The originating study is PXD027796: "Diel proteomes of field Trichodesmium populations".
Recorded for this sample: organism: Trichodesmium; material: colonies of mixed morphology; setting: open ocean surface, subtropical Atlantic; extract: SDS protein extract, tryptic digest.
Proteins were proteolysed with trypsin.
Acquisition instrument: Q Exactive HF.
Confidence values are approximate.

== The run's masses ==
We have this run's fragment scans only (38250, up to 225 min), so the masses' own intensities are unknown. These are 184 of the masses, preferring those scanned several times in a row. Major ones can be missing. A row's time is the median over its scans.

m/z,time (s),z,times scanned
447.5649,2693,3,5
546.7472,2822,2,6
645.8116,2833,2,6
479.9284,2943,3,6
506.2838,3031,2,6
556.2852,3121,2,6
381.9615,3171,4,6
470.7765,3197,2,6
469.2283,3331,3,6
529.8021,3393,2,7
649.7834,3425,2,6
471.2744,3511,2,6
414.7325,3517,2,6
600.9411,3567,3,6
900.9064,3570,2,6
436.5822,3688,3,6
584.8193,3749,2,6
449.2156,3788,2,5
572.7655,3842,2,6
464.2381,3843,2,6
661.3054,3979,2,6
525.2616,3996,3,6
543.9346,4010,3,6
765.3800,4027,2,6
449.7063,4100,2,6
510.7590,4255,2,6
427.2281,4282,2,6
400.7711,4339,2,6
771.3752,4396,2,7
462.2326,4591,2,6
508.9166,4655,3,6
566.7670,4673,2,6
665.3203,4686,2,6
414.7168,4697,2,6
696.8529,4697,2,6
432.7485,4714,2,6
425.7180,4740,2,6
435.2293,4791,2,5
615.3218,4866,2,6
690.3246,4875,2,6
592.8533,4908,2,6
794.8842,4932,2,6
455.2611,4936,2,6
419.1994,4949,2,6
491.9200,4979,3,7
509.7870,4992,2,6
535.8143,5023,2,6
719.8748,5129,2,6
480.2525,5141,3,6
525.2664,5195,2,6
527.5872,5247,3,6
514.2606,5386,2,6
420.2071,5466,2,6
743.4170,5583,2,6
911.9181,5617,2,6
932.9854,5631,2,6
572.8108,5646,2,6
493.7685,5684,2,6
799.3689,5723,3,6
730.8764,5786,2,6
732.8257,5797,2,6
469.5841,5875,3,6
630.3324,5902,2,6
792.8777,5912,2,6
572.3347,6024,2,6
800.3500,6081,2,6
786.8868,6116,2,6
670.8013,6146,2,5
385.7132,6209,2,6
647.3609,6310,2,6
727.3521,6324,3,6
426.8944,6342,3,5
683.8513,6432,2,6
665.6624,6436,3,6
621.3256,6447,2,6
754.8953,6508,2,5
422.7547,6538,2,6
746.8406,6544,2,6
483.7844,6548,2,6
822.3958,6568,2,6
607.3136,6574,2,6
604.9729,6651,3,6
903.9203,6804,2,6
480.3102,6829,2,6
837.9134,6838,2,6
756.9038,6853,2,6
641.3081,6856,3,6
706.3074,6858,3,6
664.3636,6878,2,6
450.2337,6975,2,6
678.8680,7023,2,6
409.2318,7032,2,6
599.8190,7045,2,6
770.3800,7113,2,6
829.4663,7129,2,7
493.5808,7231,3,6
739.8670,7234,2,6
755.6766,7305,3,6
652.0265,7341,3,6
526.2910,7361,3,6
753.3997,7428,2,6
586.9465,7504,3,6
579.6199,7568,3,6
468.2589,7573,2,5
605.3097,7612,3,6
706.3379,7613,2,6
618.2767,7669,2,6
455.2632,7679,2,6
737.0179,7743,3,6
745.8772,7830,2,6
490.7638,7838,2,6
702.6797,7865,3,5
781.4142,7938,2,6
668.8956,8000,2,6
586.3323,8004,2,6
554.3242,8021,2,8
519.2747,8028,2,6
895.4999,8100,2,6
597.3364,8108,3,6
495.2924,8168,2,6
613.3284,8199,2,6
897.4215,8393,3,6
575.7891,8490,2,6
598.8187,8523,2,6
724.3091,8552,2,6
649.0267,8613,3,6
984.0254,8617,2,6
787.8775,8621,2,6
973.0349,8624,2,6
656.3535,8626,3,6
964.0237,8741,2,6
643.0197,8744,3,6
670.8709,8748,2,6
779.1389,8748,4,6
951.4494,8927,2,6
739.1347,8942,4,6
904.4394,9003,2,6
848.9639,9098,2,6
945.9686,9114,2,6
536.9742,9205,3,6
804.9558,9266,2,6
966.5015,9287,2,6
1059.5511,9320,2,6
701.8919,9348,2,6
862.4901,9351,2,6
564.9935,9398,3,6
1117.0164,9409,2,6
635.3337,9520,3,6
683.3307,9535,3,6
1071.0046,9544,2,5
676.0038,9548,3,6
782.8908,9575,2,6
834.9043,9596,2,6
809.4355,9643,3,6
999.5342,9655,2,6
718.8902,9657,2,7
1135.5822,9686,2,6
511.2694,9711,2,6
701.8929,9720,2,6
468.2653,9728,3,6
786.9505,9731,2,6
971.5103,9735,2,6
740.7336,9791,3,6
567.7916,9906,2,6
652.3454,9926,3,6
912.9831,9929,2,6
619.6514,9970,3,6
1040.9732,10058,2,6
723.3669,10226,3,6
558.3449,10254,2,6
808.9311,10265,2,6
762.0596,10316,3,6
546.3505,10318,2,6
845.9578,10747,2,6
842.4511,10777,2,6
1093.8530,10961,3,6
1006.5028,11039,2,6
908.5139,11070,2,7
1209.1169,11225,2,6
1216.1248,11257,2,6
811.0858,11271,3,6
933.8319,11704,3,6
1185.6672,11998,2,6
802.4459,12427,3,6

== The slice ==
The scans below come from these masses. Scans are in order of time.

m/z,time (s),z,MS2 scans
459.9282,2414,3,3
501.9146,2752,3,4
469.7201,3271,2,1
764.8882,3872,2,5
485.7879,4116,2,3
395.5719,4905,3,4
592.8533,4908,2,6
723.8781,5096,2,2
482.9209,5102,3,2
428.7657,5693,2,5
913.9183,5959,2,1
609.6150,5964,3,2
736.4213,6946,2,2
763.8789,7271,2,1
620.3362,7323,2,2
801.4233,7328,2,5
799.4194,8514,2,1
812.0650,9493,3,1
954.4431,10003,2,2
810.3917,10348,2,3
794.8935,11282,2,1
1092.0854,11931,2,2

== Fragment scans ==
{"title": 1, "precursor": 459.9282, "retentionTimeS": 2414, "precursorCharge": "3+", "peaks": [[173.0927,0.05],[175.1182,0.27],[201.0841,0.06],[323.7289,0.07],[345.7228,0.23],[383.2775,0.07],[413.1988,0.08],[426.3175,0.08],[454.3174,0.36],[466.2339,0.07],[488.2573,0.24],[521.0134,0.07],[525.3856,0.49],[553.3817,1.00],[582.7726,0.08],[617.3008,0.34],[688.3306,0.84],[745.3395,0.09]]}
Candidates:
#1 RLIAVHAENQAR, 99%
Ion assignments:
175.1182	y1
345.7228	b6²⁺
383.2775	b3
413.1988	y7²⁺
426.3175	a4
454.3174	b4
488.2573	y4
525.3856	a5
553.3817	b5
617.3008	y5
688.3306	y6

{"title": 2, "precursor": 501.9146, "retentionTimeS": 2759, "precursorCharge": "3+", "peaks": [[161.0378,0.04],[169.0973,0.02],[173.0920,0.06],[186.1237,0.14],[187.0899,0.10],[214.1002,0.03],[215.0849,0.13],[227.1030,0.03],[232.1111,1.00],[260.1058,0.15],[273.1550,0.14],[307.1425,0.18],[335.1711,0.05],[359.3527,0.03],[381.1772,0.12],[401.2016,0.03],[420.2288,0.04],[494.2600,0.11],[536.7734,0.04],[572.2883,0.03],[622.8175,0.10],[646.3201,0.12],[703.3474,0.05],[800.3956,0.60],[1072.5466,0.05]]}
Candidates:
#1 C(cam)VTASGKPGPEIC(cam)K, 99%
Ion assignments:
173.0920	internal TA
186.1237	internal GK
227.1030	internal PE
232.1111	a2
260.1058	b2
273.1550	internal SGK
307.1425	y2
381.1772	internal PGPE
401.2016	b8²⁺
420.2288	y3
494.2600	internal PGPEI
536.7734	y10²⁺
572.2883	y11²⁺
622.8175	y12²⁺
646.3201	y5
703.3474	y6
800.3956	y7
1072.5466	y10

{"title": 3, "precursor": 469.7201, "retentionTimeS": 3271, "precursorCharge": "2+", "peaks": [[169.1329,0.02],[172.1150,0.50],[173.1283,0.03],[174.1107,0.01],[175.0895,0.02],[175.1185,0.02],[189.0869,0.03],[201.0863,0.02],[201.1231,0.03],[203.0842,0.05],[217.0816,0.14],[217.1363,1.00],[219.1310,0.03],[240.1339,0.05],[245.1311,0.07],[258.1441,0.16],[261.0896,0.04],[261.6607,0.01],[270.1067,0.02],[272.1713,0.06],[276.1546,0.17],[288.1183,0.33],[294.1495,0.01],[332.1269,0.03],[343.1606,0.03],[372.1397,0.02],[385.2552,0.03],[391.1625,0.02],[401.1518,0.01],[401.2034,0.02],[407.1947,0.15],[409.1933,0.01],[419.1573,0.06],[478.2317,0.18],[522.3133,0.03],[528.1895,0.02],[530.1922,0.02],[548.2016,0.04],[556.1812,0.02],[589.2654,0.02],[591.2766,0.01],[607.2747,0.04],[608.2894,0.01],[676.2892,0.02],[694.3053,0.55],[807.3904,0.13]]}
Candidates: unknown

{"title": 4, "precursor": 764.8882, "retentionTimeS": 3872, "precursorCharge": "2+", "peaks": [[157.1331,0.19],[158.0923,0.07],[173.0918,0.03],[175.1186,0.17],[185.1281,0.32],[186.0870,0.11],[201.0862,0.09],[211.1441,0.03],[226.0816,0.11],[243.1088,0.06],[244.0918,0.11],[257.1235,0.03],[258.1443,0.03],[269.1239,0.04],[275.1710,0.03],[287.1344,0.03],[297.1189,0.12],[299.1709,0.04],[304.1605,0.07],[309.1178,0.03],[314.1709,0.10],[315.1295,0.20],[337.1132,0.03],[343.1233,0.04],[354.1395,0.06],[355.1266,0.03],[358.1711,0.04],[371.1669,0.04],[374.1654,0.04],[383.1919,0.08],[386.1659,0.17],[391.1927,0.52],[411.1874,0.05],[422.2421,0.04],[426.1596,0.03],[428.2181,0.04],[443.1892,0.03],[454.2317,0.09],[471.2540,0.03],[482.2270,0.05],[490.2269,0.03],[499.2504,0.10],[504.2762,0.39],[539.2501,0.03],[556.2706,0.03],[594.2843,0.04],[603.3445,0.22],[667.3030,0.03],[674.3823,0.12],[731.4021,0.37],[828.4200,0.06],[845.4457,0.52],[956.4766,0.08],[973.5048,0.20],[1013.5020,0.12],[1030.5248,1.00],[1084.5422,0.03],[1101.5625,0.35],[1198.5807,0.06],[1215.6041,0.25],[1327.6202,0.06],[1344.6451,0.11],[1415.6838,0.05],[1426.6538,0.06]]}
Candidates:
#1 IAENAGQNGAVISER, 99%
Ion assignments:
157.1331	a2
158.0923	y1-NH3
173.0918	internal AE-CO
175.1186	y1
185.1281	b2
186.0870	internal NA
201.0862	internal AE
226.0816	internal EN-H2O
243.1088	internal QN
244.0918	internal EN
257.1235	internal AGQ
287.1344	y2-NH3
297.1189	internal AEN-H2O
304.1605	y2
314.1709	b3
315.1295	internal AEN
371.1669	internal NAGQ
374.1654	y3-NH3
386.1659	internal AENA
391.1927	y3
411.1874	b4-NH3
471.2540	a5
482.2270	b5-NH3
499.2504	b5
504.2762	y4
539.2501	b6-NH3
556.2706	b6
603.3445	y5
667.3030	b7-NH3
674.3823	y6
731.4021	y7
828.4200	y8-NH3
845.4457	y8
956.4766	y9-NH3
973.5048	y9
1013.5020	y10-NH3
1030.5248	y10
1084.5422	y11-NH3
1101.5625	y11
1198.5807	y12-NH3
1215.6041	y12
1327.6202	y13-NH3
1344.6451	y13
1415.6838	y14

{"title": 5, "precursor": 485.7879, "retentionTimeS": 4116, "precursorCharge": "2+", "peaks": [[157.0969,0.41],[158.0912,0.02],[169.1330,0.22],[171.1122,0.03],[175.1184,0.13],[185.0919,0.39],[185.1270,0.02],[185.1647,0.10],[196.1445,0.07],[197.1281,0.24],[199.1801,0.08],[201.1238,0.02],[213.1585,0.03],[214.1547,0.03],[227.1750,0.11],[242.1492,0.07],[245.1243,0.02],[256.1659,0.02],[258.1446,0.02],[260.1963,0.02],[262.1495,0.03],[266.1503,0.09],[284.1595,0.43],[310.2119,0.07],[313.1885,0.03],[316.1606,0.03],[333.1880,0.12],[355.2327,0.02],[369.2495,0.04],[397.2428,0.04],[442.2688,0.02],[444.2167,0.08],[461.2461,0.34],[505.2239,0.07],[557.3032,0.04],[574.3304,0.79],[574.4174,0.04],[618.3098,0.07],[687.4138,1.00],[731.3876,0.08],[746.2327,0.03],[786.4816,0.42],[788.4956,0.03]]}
Candidates:
#1 SPVILQASR, 99%
Ion assignments:
157.0969	a2
158.0912	y1-NH3
169.1330	internal PV-CO
175.1184	y1
185.0919	b2
185.1647	internal VI-CO
197.1281	internal PV
199.1801	internal IL-CO
213.1585	internal VI
214.1547	internal LQ-CO
227.1750	internal IL
242.1492	internal LQ
245.1243	y2-NH3
256.1659	a3
262.1495	y2
266.1503	b3-H2O
284.1595	b3
310.2119	internal PVI
313.1885	internal LQA
316.1606	y3-NH3
333.1880	y3
355.2327	internal ILQ
369.2495	a4
397.2428	b4
442.2688	y8²⁺
444.2167	y4-NH3
461.2461	y4
557.3032	y5-NH3
574.3304	y5
687.4138	y6
786.4816	y7

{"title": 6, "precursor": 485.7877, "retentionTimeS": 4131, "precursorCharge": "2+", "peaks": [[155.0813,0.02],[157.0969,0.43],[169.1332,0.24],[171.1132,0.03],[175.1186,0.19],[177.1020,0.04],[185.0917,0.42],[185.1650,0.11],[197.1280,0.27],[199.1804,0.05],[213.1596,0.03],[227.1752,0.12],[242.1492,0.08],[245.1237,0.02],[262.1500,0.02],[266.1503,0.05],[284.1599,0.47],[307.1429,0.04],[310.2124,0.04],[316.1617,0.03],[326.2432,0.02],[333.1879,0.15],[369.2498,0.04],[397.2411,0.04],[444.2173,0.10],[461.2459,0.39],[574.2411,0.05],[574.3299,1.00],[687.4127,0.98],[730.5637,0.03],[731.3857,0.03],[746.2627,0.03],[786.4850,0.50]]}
Same precursor as scan 5 and at about the same time. The peaks in common include scan 5's b4, y1, y2, y3, y4, y5, y6 and y7.
Candidates:
#1 SPVILQASR, 99%
Ion assignments:
157.0969	a2
169.1332	internal PV-CO
175.1186	y1
185.0917	b2
185.1650	internal VI-CO
197.1280	internal PV
199.1804	internal IL-CO
213.1596	internal VI
227.1752	internal IL
242.1492	internal LQ
245.1237	y2-NH3
262.1500	y2
266.1503	b3-H2O
284.1599	b3
310.2124	internal PVI
316.1617	y3-NH3
326.2432	internal VIL
333.1879	y3
369.2498	a4
397.2411	b4
444.2173	y4-NH3
461.2459	y4
574.3299	y5
687.4127	y6
786.4850	y7

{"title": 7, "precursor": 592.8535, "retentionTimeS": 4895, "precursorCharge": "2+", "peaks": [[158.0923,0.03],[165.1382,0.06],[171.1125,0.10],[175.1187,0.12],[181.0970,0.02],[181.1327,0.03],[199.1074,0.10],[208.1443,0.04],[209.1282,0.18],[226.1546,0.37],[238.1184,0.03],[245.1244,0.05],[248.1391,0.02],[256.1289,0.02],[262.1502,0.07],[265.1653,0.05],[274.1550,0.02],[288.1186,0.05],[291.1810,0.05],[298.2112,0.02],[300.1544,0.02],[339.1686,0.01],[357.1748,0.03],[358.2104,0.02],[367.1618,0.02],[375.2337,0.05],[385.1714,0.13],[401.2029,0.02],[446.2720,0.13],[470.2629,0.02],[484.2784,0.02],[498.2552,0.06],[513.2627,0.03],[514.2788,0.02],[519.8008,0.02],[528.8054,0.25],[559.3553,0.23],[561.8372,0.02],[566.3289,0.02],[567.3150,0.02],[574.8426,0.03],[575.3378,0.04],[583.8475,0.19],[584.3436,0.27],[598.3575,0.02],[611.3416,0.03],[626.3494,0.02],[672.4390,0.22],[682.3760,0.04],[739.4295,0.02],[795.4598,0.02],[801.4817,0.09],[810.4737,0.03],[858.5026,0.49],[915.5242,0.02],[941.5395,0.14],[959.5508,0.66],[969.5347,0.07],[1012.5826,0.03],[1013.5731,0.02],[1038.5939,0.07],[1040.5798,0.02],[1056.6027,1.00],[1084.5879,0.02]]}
Candidates:
#1 KPTGEILAISR, 99%
Ion assignments:
158.0923	y1-NH3
171.1125	internal PT-CO
175.1187	y1
181.0970	internal PT-H2O
199.1074	internal PT
208.1443	b2-H2O
209.1282	b2-NH3
226.1546	b2
238.1184	internal PTG-H2O
245.1244	y2-NH3
256.1289	internal PTG
262.1502	y2
288.1186	internal TGE
298.2112	internal ILA
300.1544	internal GEI
358.2104	y3-NH3
375.2337	y3
385.1714	internal PTGE
401.2029	internal TGEI
446.2720	y4
498.2552	internal PTGEI
513.2627	b5
519.8008	y10-H2O²⁺
528.8054	y10²⁺
559.3553	y5
583.8475	precursor-H2O²⁺
584.3436	precursor-NH3²⁺
598.3575	a6
611.3416	internal PTGEIL
626.3494	b6
672.4390	y6
739.4295	b7
801.4817	y7
810.4737	b8
858.5026	y8
941.5395	y9-H2O
959.5508	y9
1038.5939	y10-H2O
1056.6027	y10

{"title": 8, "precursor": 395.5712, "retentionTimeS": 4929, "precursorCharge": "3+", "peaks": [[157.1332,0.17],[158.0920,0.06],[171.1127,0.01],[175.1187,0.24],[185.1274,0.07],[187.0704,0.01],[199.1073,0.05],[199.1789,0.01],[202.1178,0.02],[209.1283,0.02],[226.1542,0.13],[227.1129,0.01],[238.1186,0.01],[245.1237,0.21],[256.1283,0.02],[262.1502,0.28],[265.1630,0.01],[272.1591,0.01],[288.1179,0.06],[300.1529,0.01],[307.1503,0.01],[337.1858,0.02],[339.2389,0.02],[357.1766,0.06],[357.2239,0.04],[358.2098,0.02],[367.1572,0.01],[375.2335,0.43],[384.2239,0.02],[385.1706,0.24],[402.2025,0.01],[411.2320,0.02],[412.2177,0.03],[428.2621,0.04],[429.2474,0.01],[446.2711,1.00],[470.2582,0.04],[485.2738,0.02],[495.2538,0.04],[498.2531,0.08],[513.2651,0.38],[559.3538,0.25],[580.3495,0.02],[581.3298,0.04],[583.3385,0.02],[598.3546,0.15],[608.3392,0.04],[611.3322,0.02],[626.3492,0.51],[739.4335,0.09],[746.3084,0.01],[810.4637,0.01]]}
The same neutral mass as scan 7, in a different charge state. Recurring here: scan 7's b6, b7, b8, y1, y2, y3, y4 and y5.
Candidates:
#1 KPTGEILAISR, 99%
Ion assignments:
157.1332	internal LA-CO
158.0920	y1-NH3
171.1127	internal PT-CO
175.1187	y1
185.1274	internal LA
187.0704	internal GE
199.1073	internal PT
209.1283	b2-NH3
226.1542	b2
238.1186	internal PTG-H2O
245.1237	y2-NH3
256.1283	internal PTG
262.1502	y2
272.1591	internal AIS
288.1179	internal TGE
300.1529	internal GEI
357.2239	y3-H2O
358.2098	y3-NH3
375.2335	y3
384.2239	b4
385.1706	internal PTGE
428.2621	y4-H2O
429.2474	y4-NH3
446.2711	y4
485.2738	a5
495.2538	b5-H2O
498.2531	internal PTGEI
513.2651	b5
559.3538	y5
598.3546	a6
608.3392	b6-H2O
626.3492	b6
739.4335	b7
810.4637	b8

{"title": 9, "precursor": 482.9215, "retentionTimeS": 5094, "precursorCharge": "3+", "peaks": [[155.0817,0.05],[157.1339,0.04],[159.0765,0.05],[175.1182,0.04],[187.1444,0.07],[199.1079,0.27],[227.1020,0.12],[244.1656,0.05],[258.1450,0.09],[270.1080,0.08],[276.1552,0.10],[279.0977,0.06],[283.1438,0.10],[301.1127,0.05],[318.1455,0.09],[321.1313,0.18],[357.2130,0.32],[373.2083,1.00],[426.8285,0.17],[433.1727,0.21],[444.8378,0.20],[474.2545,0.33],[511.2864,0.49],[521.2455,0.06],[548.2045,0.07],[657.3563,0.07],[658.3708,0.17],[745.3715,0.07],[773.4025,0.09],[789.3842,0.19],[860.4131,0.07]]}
Candidates:
#1 KIDPGYDALTPEK, 99%
Ion assignments:
155.0817	internal PG
199.1079	internal TP
227.1020	internal PE
258.1450	y2-H2O
270.1080	internal DPG
276.1552	y2
279.0977	internal YD
318.1455	internal PGY
357.2130	b3
373.2083	y3
433.1727	internal DPGY
474.2545	y4
511.2864	b5
658.3708	y6
773.4025	y7
860.4131	b8

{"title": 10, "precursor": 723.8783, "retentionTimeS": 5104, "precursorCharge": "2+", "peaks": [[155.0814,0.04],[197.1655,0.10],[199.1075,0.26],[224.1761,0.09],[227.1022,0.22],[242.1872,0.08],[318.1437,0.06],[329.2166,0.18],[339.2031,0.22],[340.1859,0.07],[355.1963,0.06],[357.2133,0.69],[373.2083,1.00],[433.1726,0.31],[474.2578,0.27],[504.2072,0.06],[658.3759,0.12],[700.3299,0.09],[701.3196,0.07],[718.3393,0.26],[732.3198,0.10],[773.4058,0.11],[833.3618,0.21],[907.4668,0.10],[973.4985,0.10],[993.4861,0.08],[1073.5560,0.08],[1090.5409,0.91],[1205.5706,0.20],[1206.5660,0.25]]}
Same neutral mass as scan 9, in a different charge state and at about the same time. The peaks in common include that scan's b3, y3, y4, y6 and y7.
Candidates:
#1 KIDPGYDALTPEK, 99%
Ion assignments:
155.0814	internal PG
199.1075	internal TP
224.1761	b2-H2O
227.1022	internal PE
242.1872	b2
318.1437	internal PGY
329.2166	a3
339.2031	b3-H2O
340.1859	b3-NH3
355.1963	y3-H2O
357.2133	b3
373.2083	y3
433.1726	internal DPGY
474.2578	y4
504.2072	internal PGYDA
658.3759	y6
773.4058	y7
973.4985	b9
993.4861	y9
1090.5409	y10
1205.5706	y11
1206.5660	y11+i

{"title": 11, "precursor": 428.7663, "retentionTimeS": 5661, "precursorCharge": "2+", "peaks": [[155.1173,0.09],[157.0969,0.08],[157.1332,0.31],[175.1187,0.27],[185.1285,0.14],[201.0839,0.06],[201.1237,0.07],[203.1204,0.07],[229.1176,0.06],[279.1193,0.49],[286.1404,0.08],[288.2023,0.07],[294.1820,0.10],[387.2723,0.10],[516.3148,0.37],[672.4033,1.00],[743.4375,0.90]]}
Candidates:
#1 IAGVEVLR, 95%
Ion assignments:
157.0969	internal GV
157.1332	a2
175.1187	y1
185.1285	b2
201.1237	internal VE-CO
229.1176	internal VE
286.1404	internal GVE
288.2023	y2
387.2723	y3
516.3148	y4
672.4033	y6
743.4375	y7

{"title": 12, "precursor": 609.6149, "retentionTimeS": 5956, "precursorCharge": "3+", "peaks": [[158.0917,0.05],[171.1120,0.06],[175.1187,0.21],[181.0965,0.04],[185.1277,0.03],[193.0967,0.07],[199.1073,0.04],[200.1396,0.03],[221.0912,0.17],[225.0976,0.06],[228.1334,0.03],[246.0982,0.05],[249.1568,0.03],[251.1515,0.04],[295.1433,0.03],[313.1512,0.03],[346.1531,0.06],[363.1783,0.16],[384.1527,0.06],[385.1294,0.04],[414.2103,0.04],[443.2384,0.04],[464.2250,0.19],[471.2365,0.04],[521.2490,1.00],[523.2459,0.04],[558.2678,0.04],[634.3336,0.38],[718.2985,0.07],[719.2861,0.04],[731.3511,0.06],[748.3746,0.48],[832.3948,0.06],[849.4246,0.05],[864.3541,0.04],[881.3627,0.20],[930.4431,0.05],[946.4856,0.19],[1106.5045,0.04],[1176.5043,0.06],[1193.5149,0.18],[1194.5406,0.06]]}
Candidates:
#1 YGYLHSC(cam)PTNLGTGMR, 99%
Ion assignments:
158.0917	y1-NH3
171.1120	internal LG
175.1187	y1
181.0965	internal PT-H2O
193.0967	a2
199.1073	internal PT
200.1396	internal NL-CO
221.0912	b2
225.0976	internal HS
228.1334	internal NL
251.1515	internal LH
313.1512	internal PTN
346.1531	y3-NH3
363.1783	y3
384.1527	b3
385.1294	internal HSC(cam)
414.2103	internal YLH
464.2250	y4
471.2365	internal GYLH
521.2490	y5
634.3336	y6
731.3511	y7-NH3
748.3746	y7
832.3948	y15²⁺
849.4246	y8
881.3627	b7
946.4856	y9
1106.5045	y10
1176.5043	y11-NH3
1193.5149	b10

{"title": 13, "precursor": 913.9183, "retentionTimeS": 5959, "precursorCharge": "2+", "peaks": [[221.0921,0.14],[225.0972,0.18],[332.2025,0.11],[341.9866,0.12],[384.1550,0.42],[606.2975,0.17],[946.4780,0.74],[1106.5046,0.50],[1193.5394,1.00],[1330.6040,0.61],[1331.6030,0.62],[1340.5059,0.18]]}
Same neutral mass as scan 12, in a different charge state and at about the same time. Recurring here: that scan's b2, b3, y9 and y10.
Candidates:
#1 YGYLHSC(cam)PTNLGTGMR, 90%
Ion assignments:
221.0921	b2
225.0972	internal HS
384.1550	b3
946.4780	y9
1106.5046	y10
1193.5394	y11
1330.6040	y12
1331.6030	y12+i

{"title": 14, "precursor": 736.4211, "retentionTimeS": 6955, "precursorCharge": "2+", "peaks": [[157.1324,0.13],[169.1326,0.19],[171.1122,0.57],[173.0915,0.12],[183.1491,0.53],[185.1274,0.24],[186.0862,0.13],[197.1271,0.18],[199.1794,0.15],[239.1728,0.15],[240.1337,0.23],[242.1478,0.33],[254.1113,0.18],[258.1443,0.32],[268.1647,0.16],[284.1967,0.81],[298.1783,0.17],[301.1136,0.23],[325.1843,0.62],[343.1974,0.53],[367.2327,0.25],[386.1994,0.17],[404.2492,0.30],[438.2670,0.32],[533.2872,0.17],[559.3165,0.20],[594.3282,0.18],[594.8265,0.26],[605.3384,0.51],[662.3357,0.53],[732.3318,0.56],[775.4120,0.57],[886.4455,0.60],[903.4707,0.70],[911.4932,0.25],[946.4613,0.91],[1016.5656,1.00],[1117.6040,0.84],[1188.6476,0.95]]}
Candidates: no peptide assigned

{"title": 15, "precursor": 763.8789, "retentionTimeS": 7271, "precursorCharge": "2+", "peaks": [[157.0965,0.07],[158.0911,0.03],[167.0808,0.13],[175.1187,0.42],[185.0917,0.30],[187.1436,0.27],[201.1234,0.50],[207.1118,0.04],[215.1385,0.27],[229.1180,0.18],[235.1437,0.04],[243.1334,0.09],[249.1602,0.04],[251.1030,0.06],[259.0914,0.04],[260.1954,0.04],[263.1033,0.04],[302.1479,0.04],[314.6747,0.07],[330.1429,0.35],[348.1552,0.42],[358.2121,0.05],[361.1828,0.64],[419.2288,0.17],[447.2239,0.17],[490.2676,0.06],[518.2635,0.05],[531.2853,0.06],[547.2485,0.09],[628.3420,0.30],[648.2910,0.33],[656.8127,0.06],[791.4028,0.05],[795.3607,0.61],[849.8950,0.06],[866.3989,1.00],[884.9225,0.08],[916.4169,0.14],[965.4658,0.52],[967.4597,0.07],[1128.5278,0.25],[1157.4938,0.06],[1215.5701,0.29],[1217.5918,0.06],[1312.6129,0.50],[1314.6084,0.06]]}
Candidates:
#1 ITPSYVAFTADGER, 99%
Ion assignments:
157.0965	internal PS-CO
158.0911	y1-NH3
167.0808	internal PS-H2O
175.1187	y1
185.0917	internal PS
187.1436	a2
215.1385	b2
251.1030	internal SY
330.1429	internal PSY-H2O
348.1552	internal PSY
361.1828	y3
419.2288	internal VAFT
447.2239	internal PSYV
518.2635	internal PSYVA
547.2485	y5
648.2910	y6
656.8127	y12²⁺
795.3607	y7
866.3989	y8
965.4658	y9
1128.5278	y10
1215.5701	y11
1312.6129	y12

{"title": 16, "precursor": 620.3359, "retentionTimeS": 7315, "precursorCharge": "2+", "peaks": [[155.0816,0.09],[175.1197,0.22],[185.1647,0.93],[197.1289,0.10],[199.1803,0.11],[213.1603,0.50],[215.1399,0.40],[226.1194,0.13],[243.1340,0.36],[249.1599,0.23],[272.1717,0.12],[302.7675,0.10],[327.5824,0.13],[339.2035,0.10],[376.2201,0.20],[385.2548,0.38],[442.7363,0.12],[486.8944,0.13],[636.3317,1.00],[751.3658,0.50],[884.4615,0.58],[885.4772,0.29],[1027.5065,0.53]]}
Candidates:
#1 LVYLDPYTGAK, 90%
Ion assignments:
185.1647	a2
213.1603	b2
376.2201	b3
636.3317	y6
751.3658	y7
1027.5065	y9

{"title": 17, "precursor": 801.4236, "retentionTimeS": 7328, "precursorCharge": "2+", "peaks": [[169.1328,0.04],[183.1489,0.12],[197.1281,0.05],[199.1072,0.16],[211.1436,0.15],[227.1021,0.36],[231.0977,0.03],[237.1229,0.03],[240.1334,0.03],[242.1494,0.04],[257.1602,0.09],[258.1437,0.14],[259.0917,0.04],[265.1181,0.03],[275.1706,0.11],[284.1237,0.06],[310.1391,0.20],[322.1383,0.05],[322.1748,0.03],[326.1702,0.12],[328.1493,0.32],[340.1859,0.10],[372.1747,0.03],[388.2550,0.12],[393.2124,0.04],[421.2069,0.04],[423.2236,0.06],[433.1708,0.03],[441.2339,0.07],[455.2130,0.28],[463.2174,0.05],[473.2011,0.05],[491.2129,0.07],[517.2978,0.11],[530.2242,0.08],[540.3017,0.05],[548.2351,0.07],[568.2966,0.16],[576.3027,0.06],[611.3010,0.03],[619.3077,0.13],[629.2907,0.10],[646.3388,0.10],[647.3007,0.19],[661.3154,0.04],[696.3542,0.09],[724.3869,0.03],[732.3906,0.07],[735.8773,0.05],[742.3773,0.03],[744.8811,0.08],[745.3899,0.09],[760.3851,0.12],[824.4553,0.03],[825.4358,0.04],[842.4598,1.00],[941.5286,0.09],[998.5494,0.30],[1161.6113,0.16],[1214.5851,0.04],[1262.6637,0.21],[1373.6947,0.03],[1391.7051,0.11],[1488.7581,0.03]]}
Candidates:
#1 IPETYGVPVEEIQK, 99%
Ion assignments:
169.1328	internal VP-CO
183.1489	a2
197.1281	internal VP
199.1072	internal PE-CO
211.1436	b2
227.1021	internal PE
231.0977	internal ET
237.1229	internal TY-CO
242.1494	internal IQ
257.1602	y2-H2O
258.1437	y2-NH3
259.0917	internal EE
265.1181	internal TY
275.1706	y2
310.1391	internal PET-H2O
322.1383	internal TYG
322.1748	b3-H2O
326.1702	internal PVE
328.1493	internal PET
340.1859	b3
372.1747	internal EEI
388.2550	y3
421.2069	internal TYGV
423.2236	b4-H2O
441.2339	b4
455.2130	internal PVEE
491.2129	internal PETY
517.2978	y4
548.2351	internal PETYG
568.2966	internal PVEEI
646.3388	y5
647.3007	internal PETYGV
661.3154	b6
696.3542	y12²⁺
732.3906	a7
735.8773	y13-H2O²⁺
742.3773	b7-H2O
744.8811	y13²⁺
760.3851	b7
824.4553	y7-H2O
825.4358	y7-NH3
842.4598	y7
941.5286	y8
998.5494	y9
1161.6113	y10
1214.5851	b11
1262.6637	y11
1373.6947	y12-H2O
1391.7051	y12
1488.7581	y13

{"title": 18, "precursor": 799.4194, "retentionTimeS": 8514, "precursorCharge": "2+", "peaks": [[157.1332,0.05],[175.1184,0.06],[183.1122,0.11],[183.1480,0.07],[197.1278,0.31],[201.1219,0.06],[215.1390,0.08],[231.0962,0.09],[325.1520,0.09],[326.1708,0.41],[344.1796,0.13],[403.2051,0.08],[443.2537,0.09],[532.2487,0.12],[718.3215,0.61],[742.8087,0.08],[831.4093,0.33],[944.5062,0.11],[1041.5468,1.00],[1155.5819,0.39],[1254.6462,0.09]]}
Candidates:
#1 ITEVNPIIWQNDR, 99%
Ion assignments:
175.1184	y1
197.1278	b2-H2O
215.1390	b2
231.0962	internal TE
326.1708	b3-H2O
344.1796	b3
443.2537	b4
532.2487	y4
718.3215	y5
831.4093	y6
944.5062	y7
1041.5468	y8
1155.5819	y9
1254.6462	y10

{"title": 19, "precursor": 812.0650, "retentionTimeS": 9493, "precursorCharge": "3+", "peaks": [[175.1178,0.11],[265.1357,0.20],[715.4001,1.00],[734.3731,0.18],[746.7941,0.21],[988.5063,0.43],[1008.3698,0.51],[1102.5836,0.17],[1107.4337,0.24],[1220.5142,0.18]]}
Candidates:
#1 HYDEGQYDVLIIDSAPTGTALR, 90%
Ion assignments:
175.1178	y1
715.4001	y7
988.5063	y10
1008.3698	b8
1107.4337	b9
1220.5142	b10

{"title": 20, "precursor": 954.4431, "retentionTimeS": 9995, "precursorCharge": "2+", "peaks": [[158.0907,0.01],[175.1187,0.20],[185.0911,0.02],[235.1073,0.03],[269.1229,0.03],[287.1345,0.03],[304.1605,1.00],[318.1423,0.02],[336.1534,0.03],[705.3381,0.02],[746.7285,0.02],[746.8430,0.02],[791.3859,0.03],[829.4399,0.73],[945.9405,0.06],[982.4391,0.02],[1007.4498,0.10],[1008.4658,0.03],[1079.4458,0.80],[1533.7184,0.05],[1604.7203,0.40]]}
Candidates:
#1 YATYAMLAGDPSILDER and a sodium ion in place of a proton (+21.982 Da), position not fixed by the fragments, 40%
#2 something else, 60%
Ion assignments:
158.0907	y1-NH3
175.1187	y1
185.0911	internal PS
235.1073	b2
287.1345	y2-NH3
304.1605	y2
318.1423	b3-H2O
336.1534	b3
705.3381	y13²⁺
829.4399	y7
1079.4458	b10
1604.7203	b15

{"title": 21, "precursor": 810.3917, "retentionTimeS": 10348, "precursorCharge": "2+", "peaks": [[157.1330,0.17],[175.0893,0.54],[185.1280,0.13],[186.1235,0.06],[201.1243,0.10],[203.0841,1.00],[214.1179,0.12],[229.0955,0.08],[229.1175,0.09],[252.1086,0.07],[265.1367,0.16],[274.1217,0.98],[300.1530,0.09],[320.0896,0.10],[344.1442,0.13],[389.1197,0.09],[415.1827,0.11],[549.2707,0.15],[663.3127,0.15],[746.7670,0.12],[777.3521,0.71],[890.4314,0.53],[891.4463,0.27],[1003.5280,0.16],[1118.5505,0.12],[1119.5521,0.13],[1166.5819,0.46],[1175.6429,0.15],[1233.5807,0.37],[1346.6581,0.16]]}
Candidates:
#1 AMALDDLINNC(cam)LEK, 99%
Ion assignments:
157.1330	internal AL-CO
175.0893	a2
185.1280	internal AL
201.1243	internal LD-CO
203.0841	b2
229.1175	internal LD
274.1217	b3
300.1530	internal ALD
344.1442	internal LDD
415.1827	internal ALDD
549.2707	y4
663.3127	y5
777.3521	y6
890.4314	y7
1003.5280	y8
1118.5505	y9
1119.5521	y9+i
1233.5807	y10
1346.6581	y11

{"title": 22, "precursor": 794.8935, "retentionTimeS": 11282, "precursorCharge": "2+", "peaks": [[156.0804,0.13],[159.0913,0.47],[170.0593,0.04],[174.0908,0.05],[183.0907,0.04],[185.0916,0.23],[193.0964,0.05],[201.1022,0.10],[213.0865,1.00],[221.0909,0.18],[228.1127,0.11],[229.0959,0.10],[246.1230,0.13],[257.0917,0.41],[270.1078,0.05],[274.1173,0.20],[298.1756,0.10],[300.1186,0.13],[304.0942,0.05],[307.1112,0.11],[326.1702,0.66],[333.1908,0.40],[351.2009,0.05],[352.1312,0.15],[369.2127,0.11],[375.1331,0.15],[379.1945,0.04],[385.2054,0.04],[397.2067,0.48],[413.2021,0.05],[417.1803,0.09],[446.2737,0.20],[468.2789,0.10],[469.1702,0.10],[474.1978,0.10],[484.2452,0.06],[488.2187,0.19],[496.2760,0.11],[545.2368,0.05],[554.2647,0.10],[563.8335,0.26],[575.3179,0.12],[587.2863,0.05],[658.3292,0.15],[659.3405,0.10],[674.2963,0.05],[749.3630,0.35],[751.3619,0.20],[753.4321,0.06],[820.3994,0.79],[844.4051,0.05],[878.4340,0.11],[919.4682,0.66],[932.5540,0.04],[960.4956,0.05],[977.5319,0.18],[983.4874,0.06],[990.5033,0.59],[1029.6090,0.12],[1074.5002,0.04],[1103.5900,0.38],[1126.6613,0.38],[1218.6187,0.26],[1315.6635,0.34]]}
Candidates:
#1 WSPDLAVAC(pam)ELWK, 90%
Ion assignments:
159.0913	Imm-W
185.0916	internal SP
213.0865	internal PD
246.1230	a2
274.1173	b2
300.1186	internal SPD
304.0942	internal C(pam)E
326.1702	internal PDL
333.1908	y2
375.1331	internal AC(pam)E
397.2067	internal PDLA
413.2021	internal SPDL
417.1803	internal C(pam)EL
446.2737	y3
474.1978	internal VAC(pam)E
488.2187	internal AC(pam)EL
496.2760	internal PDLAV
575.3179	y4
749.3630	y5
820.3994	y6
919.4682	y7
990.5033	y8
1103.5900	y9
1218.6187	y10
1315.6635	y11

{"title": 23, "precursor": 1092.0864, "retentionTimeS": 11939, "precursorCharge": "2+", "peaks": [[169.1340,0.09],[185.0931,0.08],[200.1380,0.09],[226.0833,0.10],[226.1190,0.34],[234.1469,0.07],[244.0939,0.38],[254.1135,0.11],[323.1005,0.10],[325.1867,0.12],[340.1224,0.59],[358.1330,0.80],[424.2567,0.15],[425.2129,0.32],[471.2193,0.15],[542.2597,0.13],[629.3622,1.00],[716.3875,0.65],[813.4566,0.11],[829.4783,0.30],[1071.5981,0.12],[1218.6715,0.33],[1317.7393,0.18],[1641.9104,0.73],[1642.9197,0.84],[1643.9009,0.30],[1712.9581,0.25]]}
Candidates:
#1 ENNIAPQVVFEILSPGNTLK, 99%
Ion assignments:
185.0931	internal SP
226.0833	b2-H2O
226.1190	internal PQ
244.0939	b2
325.1867	internal PQV
340.1224	b3-H2O
358.1330	b3
424.2567	internal PQVV
471.2193	b4
542.2597	b5
629.3622	y6
716.3875	y7
829.4783	y8
1071.5981	y10
1218.6715	y11
1317.7393	y12
1641.9104	y15
1642.9197	y15+i
1712.9581	y16

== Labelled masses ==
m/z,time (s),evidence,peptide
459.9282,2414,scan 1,RLIAVHAENQAR
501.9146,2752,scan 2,C(cam)VTASGKPGPEIC(cam)K
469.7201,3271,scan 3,unknown
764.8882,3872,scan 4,IAENAGQNGAVISER
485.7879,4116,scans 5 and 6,SPVILQASR
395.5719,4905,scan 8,KPTGEILAISR
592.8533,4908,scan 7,KPTGEILAISR
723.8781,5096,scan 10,KIDPGYDALTPEK
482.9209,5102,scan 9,KIDPGYDALTPEK
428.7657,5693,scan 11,IAGVEVLR
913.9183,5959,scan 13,YGYLHSC(cam)PTNLGTGMR
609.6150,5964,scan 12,YGYLHSC(cam)PTNLGTGMR
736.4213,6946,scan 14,unknown
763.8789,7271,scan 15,ITPSYVAFTADGER
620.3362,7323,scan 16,LVYLDPYTGAK
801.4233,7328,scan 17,IPETYGVPVEEIQK
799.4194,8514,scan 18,ITEVNPIIWQNDR
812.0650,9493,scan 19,HYDEGQYDVLIIDSAPTGTALR
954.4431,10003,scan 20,YATYAMLAGDPSILDER with a sodium ion in place of a proton (+21.982 Da) (unlocalised) (only a guess)
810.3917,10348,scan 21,AMALDDLINNC(cam)LEK
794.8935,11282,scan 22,WSPDLAVAC(pam)ELWK
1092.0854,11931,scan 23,ENNIAPQVVFEILSPGNTLK